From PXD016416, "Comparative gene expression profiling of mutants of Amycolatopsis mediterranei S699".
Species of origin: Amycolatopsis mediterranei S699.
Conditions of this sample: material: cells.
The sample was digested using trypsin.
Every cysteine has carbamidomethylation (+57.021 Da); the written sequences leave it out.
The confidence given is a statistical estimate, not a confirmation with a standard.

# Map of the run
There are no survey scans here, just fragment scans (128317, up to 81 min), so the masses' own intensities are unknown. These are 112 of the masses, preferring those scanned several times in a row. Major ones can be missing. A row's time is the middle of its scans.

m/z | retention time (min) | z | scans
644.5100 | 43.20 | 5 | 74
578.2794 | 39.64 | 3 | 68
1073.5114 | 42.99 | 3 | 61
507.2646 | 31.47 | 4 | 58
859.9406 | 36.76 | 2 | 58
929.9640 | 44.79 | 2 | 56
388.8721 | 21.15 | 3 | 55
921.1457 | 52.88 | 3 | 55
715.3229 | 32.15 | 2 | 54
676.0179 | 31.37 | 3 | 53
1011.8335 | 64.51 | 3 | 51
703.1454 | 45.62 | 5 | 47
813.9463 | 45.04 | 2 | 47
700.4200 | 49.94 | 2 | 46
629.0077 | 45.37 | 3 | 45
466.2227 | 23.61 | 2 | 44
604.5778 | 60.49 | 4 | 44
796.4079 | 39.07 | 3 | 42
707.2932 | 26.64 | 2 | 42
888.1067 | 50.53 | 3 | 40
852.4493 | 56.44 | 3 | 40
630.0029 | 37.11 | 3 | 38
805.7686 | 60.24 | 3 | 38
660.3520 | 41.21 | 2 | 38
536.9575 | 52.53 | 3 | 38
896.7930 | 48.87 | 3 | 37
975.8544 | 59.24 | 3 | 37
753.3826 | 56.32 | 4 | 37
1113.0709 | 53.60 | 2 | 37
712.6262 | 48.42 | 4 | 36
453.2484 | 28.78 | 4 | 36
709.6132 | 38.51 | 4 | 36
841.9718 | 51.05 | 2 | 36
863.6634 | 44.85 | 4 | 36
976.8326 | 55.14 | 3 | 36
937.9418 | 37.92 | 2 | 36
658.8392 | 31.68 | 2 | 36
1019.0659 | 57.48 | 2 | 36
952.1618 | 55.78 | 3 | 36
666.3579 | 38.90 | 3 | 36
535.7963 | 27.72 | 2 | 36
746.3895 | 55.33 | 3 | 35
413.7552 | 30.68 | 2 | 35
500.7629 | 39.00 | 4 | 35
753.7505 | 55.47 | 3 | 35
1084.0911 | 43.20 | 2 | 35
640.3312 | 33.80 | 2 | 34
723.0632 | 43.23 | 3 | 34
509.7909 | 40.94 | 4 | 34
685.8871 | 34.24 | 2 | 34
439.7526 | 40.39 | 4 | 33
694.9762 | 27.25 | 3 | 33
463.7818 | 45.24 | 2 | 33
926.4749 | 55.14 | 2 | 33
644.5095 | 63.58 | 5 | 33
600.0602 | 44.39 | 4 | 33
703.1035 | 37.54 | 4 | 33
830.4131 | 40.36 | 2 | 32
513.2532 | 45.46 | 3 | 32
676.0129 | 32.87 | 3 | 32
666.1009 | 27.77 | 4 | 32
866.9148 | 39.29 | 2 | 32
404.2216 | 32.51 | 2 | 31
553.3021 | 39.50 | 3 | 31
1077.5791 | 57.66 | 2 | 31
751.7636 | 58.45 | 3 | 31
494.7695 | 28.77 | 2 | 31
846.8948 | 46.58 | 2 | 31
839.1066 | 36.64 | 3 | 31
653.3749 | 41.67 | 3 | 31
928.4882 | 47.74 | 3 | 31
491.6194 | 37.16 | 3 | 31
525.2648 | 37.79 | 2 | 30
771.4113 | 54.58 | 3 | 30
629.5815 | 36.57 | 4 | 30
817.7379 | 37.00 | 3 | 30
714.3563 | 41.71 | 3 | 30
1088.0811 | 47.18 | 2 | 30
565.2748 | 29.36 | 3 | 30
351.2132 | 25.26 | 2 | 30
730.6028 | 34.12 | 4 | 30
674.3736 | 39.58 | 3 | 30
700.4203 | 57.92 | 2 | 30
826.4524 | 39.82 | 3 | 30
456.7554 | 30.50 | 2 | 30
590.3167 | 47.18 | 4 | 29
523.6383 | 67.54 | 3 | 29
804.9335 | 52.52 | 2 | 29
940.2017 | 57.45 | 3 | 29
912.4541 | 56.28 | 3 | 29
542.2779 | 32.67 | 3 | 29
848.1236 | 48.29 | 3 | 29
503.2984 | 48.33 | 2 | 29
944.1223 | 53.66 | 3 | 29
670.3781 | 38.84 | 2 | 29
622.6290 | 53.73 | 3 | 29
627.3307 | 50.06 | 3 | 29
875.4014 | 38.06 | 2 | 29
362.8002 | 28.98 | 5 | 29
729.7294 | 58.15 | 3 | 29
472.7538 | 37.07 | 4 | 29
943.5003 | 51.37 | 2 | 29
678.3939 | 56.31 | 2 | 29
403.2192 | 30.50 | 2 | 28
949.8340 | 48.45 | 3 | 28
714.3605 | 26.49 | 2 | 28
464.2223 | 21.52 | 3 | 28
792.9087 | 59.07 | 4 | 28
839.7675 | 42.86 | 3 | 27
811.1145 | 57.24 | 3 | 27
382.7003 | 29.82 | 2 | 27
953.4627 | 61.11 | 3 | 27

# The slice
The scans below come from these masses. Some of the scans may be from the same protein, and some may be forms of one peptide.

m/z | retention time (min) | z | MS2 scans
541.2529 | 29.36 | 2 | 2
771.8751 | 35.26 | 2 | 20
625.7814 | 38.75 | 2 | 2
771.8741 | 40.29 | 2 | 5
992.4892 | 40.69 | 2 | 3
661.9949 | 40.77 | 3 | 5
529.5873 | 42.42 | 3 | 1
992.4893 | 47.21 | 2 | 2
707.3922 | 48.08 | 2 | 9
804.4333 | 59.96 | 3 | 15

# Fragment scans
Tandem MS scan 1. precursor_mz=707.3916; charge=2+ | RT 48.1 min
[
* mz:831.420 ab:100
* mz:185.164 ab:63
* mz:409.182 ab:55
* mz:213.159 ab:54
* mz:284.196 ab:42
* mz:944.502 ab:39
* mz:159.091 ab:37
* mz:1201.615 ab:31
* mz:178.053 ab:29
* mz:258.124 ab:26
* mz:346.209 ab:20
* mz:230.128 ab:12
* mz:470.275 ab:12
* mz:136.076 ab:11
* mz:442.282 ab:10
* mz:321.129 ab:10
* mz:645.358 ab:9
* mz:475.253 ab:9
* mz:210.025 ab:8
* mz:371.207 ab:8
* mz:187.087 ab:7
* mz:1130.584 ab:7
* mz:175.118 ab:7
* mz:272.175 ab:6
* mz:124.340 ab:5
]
Peak identities:
346.209	y(4)
475.253	y(5) +E
645.358	y(7) +AV
831.420	y(9) +GE
944.502	y(10) +I
1130.584	y(11) +W
1201.615	y(12) +A
213.159	b(2) +IV
284.196	b(3) +A
470.275	b(4) +W
185.164	a(2)
442.282	a(4)
230.128	int AW-CO
258.124	int AW
371.207	int AWI
159.091	immonium W
Rank 1: IVAWIGEAVEAGAK
P(correct): 0.99

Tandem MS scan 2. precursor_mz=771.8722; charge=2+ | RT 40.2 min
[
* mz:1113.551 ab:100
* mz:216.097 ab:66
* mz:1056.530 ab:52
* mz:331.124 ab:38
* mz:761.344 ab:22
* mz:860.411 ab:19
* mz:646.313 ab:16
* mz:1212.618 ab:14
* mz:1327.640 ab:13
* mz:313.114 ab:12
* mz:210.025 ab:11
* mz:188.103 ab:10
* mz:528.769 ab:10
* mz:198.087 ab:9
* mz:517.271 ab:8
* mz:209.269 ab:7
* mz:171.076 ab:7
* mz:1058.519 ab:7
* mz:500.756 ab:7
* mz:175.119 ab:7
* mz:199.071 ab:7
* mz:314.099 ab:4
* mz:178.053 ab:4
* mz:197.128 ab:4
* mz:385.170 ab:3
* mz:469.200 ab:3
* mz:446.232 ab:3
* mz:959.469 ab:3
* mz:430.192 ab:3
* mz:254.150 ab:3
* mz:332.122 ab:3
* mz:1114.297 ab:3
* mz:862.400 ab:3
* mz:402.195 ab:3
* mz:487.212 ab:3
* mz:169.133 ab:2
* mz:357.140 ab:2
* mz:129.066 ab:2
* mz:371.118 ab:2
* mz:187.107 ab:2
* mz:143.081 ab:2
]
Peak identities:
175.119	y(1) +R
446.232	y(4) +AAE
517.271	y(5) +A
646.313	y(6) +E
761.344	y(7) +D
860.411	y(8) +V
959.469	y(9) +V
1056.530	y(10) +P
528.769	y(10)++
1113.551	y(11) +G
1212.618	y(12) +V
1327.640	y(13) +D
216.097	b(2) +NT
331.124	b(3) +D
430.192	b(4) +V
487.212	b(5) +G
198.087	b(2)-H2O
199.071	b(2)-NH3
313.114	b(3)-H2O
314.099	b(3)-NH3
469.200	b(5)-H2O
188.103	a(2)
402.195	a(4)
143.081	int AA
169.133	int PV-CO
197.128	int PV
254.150	int VGP
Rank 1: NTDVGPVVDEAAAER
P(correct): 0.99

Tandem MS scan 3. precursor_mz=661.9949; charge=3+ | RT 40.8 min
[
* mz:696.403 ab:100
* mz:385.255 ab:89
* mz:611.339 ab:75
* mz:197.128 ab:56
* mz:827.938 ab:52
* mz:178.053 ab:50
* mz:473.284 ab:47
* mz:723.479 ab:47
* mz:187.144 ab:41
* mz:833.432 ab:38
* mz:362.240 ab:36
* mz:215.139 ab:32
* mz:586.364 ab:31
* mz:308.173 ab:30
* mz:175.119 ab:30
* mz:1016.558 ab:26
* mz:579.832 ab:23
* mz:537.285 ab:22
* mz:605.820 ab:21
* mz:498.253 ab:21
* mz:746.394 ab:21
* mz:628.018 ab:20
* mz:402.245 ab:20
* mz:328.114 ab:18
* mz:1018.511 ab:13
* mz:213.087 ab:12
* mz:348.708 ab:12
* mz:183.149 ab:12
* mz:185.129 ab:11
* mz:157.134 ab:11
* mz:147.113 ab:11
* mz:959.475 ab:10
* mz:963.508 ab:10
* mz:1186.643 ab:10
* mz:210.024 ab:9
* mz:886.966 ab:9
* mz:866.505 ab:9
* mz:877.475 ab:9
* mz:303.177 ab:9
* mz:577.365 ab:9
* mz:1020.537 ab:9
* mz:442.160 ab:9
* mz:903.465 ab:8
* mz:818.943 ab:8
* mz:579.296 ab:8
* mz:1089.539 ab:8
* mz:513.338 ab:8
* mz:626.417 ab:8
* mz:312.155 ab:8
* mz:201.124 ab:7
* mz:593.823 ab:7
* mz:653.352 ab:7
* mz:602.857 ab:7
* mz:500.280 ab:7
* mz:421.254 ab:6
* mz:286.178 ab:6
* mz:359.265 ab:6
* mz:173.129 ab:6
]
Peak identities:
175.119	y(1) +R
303.177	y(2) +Q
402.245	y(3) +V
473.284	y(4) +A
586.364	y(5) +I
746.394	y(6) +C
833.432	y(7) +S
1018.511	y(9) +GQ
1089.539	y(10) +A
185.129	b(2) +IA
286.178	b(3) +T
157.134	a(2)
Rank 1: IATFGNYQAGQSCIAVQR
P(correct): 0.99

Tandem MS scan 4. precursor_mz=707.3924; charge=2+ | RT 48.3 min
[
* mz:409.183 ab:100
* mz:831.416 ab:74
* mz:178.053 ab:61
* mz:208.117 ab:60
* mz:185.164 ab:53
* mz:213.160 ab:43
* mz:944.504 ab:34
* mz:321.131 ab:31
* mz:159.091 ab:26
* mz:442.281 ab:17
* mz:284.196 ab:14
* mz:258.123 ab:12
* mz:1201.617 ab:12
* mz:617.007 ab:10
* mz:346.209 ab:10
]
Same precursor as scan 1 and at about the same time. Recurring here: that scan's b(2), b(3), y(4), y(9), y(10) and y(12).
Peak identities:
346.209	y(4)
831.416	y(9)
944.504	y(10) +I
1201.617	y(12) +AW
213.160	b(2) +IV
284.196	b(3) +A
185.164	a(2)
258.123	int AW
159.091	immonium W
Rank 1: IVAWIGEAVEAGAK
P(correct): 0.90

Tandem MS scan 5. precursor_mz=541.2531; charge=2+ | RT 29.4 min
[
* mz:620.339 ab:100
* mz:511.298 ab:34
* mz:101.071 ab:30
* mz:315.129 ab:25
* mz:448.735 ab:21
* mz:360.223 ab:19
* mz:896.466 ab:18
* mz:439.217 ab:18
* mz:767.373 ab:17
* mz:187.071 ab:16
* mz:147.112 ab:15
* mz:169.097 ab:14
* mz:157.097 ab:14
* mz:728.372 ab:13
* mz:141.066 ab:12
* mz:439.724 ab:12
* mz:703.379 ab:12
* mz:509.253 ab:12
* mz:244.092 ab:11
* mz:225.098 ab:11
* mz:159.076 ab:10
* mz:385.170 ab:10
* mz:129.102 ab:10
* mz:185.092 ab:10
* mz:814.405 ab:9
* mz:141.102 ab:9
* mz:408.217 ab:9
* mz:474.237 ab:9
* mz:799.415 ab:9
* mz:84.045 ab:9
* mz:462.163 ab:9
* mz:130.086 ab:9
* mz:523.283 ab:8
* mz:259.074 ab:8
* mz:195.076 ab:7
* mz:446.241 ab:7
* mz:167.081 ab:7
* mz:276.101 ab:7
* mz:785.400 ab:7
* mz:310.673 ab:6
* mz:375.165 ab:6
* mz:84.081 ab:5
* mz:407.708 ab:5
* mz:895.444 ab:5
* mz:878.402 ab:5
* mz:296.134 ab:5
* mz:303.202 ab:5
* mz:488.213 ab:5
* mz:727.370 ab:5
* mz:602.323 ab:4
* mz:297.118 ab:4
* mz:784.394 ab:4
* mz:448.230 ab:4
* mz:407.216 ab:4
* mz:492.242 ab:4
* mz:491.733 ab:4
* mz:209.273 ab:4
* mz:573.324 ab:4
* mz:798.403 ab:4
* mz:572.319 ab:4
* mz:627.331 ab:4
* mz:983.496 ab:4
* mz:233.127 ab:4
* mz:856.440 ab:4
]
Peak identities:
147.112	y(1) +K
303.202	y(3) +GV
360.223	y(4) +G
523.283	y(5) +Y
620.339	y(6) +P
310.673	y(6)++
767.373	y(7) +M(ox)
187.071	b(2) +AD
315.129	b(3) +Q
462.163	b(4) +M(ox)
129.102	y(1)-H2O
130.086	y(1)-NH3
703.379	y(7)-CH4SO
878.402	y(8)-NH3
297.118	b(3)-H2O
159.076	a(2)
509.253	p-CH4SO++
375.165	int PYGG
474.237	int PYGGV
84.045	immonium Q-NH3
84.081	immonium K-NH3
101.071	immonium Q
Rank 1: ADQM(ox)PYGGVK
P(correct): 0.99

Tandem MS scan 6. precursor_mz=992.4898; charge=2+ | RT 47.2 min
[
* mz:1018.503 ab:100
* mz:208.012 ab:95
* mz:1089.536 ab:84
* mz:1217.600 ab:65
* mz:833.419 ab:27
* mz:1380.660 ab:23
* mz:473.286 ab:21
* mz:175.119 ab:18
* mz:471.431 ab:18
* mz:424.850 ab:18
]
The same neutral mass as scan 3, at another charge, but 6 min later. The peaks in common include that scan's y(1), y(4), y(7), y(9) and y(10).
Peak identities:
175.119	y(1) +R
473.286	y(4) +AVQ
833.419	y(7) +SCI
1018.503	y(9) +GQ
1089.536	y(10) +A
1217.600	y(11) +Q
1380.660	y(12) +Y
Rank 1: IATFGNYQAGQSCIAVQR
P(correct): 0.90

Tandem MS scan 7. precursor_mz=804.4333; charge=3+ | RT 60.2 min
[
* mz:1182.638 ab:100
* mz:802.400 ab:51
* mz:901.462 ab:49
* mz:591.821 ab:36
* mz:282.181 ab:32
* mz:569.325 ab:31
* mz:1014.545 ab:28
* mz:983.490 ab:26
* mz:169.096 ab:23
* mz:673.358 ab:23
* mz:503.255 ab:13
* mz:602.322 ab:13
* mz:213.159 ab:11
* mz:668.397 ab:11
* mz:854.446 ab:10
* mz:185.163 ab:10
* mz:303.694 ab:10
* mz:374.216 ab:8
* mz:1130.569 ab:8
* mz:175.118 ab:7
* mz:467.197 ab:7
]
Peak identities:
175.118	y(1) +R
374.216	y(3) +AQ
503.255	y(4) +E
602.322	y(5) +V
673.358	y(6) +A
802.400	y(7) +E
901.462	y(8) +V
1014.545	y(9) +L
1182.638	y(11) +PA
591.821	y(11)++
213.159	b(2) +VI
569.325	b(6)
668.397	b(7) +V
854.446	b(9) +AD
983.490	b(10) +E
1130.569	b(11) +F
185.163	a(2)
169.096	int PA
282.181	int PAL
Rank 1: VIVDAAVADEFVPALVEAVEAQR
P(correct): 0.99

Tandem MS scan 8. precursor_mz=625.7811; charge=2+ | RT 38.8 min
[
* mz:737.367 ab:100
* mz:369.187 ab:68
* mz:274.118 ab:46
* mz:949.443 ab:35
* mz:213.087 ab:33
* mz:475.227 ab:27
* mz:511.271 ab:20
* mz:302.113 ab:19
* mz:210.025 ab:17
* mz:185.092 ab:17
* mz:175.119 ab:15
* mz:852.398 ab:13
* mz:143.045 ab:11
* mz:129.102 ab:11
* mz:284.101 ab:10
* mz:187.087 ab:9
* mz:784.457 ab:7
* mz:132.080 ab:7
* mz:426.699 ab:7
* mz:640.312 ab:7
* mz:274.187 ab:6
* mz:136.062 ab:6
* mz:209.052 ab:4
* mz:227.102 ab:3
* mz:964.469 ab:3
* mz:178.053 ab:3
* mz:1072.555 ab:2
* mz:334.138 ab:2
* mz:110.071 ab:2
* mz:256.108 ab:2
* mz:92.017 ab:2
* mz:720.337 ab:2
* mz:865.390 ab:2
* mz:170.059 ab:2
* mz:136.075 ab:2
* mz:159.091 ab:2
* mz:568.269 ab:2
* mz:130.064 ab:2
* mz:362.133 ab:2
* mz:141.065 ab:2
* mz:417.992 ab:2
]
Peak identities:
175.119	y(1) +R
511.271	y(5)
640.312	y(6) +E
737.367	y(7) +P
369.187	y(7)++
852.398	y(8) +D
426.699	y(8)++
949.443	y(9) +P
475.227	y(9)++
568.269	y(10)++ +W
302.113	b(2) +DW
720.337	y(7)-NH3
284.101	b(2)-H2O
274.118	a(2)
185.092	int PD-CO
213.087	int PD
227.102	int PE
110.071	immonium H
159.091	immonium W
Rank 1: DWPDPEGAAHR
P(correct): 0.99

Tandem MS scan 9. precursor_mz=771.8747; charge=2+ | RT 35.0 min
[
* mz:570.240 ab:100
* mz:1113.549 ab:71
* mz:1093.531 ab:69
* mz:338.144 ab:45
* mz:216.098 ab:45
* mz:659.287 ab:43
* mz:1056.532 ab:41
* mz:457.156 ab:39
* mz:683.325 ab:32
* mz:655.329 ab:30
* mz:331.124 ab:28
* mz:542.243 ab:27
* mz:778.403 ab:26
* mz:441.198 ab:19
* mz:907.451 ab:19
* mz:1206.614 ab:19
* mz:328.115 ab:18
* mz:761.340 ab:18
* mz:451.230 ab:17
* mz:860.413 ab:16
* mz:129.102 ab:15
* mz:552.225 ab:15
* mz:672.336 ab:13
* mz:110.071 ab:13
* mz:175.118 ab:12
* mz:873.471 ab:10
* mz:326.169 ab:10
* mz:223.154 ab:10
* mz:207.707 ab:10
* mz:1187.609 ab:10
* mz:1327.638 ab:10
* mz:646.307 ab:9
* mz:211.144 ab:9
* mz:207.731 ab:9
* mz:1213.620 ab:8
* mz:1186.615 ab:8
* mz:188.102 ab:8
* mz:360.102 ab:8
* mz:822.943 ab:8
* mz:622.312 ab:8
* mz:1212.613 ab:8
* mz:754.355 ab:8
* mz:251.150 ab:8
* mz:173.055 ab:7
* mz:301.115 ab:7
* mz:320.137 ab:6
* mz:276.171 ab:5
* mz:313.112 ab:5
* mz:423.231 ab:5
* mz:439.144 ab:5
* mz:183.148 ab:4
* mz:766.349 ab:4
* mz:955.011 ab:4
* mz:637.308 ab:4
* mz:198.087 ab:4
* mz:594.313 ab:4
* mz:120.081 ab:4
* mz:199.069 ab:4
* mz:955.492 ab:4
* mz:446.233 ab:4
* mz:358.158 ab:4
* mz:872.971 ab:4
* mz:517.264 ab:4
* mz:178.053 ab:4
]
Same precursor as scan 2, but 5 min earlier. Shared peaks include that scan's y(5), y(6), y(7), y(8), y(10), y(11), y(12) and y(13).
Peak identities:
175.118	y(1) +R
446.233	y(4) +AAE
517.264	y(5) +A
646.307	y(6) +E
761.340	y(7) +D
860.413	y(8) +V
1056.532	y(10) +PV
1113.549	y(11) +G
1212.613	y(12) +V
1327.638	y(13) +D
216.098	b(2) +NT
331.124	b(3) +D
683.325	b(7)
655.329	y(13)-H2O++
198.087	b(2)-H2O
199.069	b(2)-NH3
313.112	b(3)-H2O
188.102	a(2)
1213.620	y(12) iso1
Rank 1: NTDVGPVVDEAAAER
P(correct): 0.99

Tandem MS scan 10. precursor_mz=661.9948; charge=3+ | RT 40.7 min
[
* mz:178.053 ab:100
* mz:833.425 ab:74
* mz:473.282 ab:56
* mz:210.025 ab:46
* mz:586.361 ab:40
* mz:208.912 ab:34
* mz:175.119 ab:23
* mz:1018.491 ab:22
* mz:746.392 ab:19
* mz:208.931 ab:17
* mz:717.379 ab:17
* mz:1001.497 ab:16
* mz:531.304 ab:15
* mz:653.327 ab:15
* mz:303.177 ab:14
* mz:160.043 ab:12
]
Same precursor as scan 3 and at about the same time. The peaks in common include scan 3's y(1), y(2), y(4), y(5), y(6), y(7) and y(9).
Peak identities:
175.119	y(1) +R
303.177	y(2) +Q
473.282	y(4) +AV
586.361	y(5) +I
746.392	y(6) +C
833.425	y(7) +S
1018.491	y(9) +GQ
1001.497	y(9)-NH3
Rank 1: IATFGNYQAGQSCIAVQR
P(correct): 0.90

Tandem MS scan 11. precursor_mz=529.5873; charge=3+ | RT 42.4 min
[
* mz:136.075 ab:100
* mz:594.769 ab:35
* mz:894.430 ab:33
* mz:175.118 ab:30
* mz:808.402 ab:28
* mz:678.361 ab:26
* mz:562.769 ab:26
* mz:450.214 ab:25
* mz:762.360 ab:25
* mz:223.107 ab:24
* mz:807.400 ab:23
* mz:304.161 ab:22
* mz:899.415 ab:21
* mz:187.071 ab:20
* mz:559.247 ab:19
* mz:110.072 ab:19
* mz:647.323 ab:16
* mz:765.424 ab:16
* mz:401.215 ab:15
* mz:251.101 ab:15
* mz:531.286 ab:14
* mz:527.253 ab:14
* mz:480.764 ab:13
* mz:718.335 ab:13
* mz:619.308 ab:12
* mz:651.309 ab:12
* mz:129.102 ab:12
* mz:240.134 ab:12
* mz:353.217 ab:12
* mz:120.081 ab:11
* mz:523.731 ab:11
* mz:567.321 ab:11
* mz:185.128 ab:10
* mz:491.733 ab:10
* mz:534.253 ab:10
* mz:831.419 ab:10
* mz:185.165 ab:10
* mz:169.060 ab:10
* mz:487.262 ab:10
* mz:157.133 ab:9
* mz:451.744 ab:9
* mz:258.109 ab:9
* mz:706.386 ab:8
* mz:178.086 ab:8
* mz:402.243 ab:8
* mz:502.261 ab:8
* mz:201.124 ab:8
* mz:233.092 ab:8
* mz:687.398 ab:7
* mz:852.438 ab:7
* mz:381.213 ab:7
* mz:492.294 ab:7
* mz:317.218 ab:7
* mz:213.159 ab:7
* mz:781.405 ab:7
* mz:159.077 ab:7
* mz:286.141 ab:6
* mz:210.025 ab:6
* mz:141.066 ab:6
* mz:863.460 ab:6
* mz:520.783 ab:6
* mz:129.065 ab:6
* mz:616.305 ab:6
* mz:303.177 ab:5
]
Peak identities:
175.118	y(1) +R
304.161	y(2) +E
534.253	y(4) +TE
762.360	y(6) +DL
899.415	y(7) +H
450.214	y(7)++
523.731	y(8)++ +M(ox)
559.247	y(9)++ +A
594.769	y(10)++ +A
651.309	y(11)++ +L
187.071	b(2) +EG
286.141	b(3) +V
527.253	b(10)++
491.733	y(8)-CH4SO++
562.769	y(10)-CH4SO++
619.308	y(11)-CH4SO++
169.060	b(2)-H2O
381.213	b(4)-H2O
159.077	a(2)
110.072	immonium H
Rank 1: EGVLAAM(ox)HDLTEER
P(correct): 0.99
Probably co-isolated: YSEFENLR (2+, m/z 529.25): b(2) 251.101, y(3) 402.243, y(4) 531.286, y(6) 807.400, y(7) 894.430

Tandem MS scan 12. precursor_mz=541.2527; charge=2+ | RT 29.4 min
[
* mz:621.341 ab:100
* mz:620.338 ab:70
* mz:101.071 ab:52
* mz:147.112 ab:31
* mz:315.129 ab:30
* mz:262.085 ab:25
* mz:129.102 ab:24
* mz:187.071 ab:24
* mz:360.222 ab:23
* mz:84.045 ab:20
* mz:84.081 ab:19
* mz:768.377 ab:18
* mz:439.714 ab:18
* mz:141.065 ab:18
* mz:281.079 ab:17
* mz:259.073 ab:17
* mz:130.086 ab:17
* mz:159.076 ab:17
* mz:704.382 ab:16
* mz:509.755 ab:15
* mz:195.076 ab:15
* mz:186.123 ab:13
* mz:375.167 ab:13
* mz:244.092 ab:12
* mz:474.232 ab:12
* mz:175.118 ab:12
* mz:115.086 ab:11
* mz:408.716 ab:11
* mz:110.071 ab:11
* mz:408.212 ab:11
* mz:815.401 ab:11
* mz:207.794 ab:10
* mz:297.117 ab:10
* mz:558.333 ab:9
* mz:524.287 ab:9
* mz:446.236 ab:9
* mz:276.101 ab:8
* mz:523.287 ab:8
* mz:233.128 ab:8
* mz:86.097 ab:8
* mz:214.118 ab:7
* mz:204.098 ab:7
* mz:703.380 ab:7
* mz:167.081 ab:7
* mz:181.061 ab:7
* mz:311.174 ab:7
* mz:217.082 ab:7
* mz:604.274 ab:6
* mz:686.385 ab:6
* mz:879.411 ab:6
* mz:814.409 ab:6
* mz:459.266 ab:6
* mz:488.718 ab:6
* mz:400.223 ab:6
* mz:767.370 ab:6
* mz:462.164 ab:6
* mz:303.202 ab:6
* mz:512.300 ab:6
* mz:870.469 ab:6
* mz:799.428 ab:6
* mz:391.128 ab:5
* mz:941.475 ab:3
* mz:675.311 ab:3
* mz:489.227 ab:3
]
The same precursor as scan 5 and at about the same time. Recurring here: scan 5's b(3), b(4), y(1), y(3), y(4), y(5), y(6) and y(7).
Peak identities:
147.112	y(1) +K
303.202	y(3) +GV
360.222	y(4) +G
523.287	y(5) +Y
620.338	y(6) +P
767.370	y(7) +M(ox)
187.071	b(2) +AD
315.129	b(3) +Q
462.164	b(4) +M(ox)
129.102	y(1)-H2O
130.086	y(1)-NH3
297.117	b(3)-H2O
159.076	a(2)
214.118	int GGV
375.167	int PYGG
391.128	int DQM(ox)
474.232	int PYGGV
84.045	immonium Q-NH3
84.081	immonium K-NH3
101.071	immonium Q
Rank 1: ADQM(ox)PYGGVK
P(correct): 0.99

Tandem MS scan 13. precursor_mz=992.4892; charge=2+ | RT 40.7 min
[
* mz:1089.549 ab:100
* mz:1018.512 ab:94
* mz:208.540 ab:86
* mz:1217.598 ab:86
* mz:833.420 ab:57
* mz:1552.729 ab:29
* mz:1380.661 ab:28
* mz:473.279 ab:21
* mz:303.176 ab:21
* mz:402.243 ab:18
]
The same neutral mass as scan 3, in a different charge state and at about the same time. Shared peaks include scan 3's y(2), y(3), y(4), y(7), y(9) and y(10).
Peak identities:
303.176	y(2) +QR
402.243	y(3) +V
473.279	y(4) +A
833.420	y(7) +SCI
1018.512	y(9) +GQ
1089.549	y(10) +A
1217.598	y(11) +Q
1380.661	y(12) +Y
Rank 1: IATFGNYQAGQSCIAVQR
P(correct): 0.90

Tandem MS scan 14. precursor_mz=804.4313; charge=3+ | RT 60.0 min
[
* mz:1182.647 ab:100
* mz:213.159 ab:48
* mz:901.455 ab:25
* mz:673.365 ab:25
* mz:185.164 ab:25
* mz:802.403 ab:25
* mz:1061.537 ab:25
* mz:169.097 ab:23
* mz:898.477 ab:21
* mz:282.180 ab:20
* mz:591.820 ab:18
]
Same precursor as scan 7 and at about the same time. The peaks in common include scan 7's b(2), y(6), y(7), y(11) and y(11)++.
Peak identities:
673.365	y(6)
802.403	y(7) +E
1182.647	y(11)
591.820	y(11)++
213.159	b(2) +VI
185.164	a(2)
169.097	int PA
282.180	int PAL
Rank 1: VIVDAAVADEFVPALVEAVEAQR
P(correct): 0.60

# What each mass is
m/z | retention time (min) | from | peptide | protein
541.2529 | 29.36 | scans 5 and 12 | ADQM(ox)PYGGVK | NAD-dependent aldehyde dehydrogenase (A0A9R0NRG6)
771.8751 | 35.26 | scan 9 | NTDVGPVVDEAAAER | NAD-dependent aldehyde dehydrogenase (A0A9R0NRG6)
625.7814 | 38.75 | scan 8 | DWPDPEGAAHR | NAD-dependent aldehyde dehydrogenase (A0A9R0NRG6)
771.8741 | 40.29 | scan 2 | NTDVGPVVDEAAAER | NAD-dependent aldehyde dehydrogenase (A0A9R0NRG6)
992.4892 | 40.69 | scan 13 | IATFGNYQAGQSCIAVQR | NAD-dependent aldehyde dehydrogenase (A0A9R0NRG6)
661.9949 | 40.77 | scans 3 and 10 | IATFGNYQAGQSCIAVQR | NAD-dependent aldehyde dehydrogenase (A0A9R0NRG6)
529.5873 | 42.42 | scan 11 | EGVLAAM(ox)HDLTEER | NAD-dependent aldehyde dehydrogenase (A0A9R0NRG6)
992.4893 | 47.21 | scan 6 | IATFGNYQAGQSCIAVQR | NAD-dependent aldehyde dehydrogenase (A0A9R0NRG6)
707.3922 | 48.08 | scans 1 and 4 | IVAWIGEAVEAGAK | NAD-dependent aldehyde dehydrogenase (A0A9R0NRG6)
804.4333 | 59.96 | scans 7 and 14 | VIVDAAVADEFVPALVEAVEAQR | NAD-dependent aldehyde dehydrogenase (A0A9R0NRG6)

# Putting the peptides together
- Scans 1, 2, 3, 4, 5, 6, 7, 8, 9, 10, 11, 12 and 13: 7 peptides of NAD-dependent aldehyde dehydrogenase (RAM_03975, A0A9R0NRG6). These scans cover residues 264-315, 323-351, 443-452 and 459-472 of its 481 residues. Scan 14 may belong here too.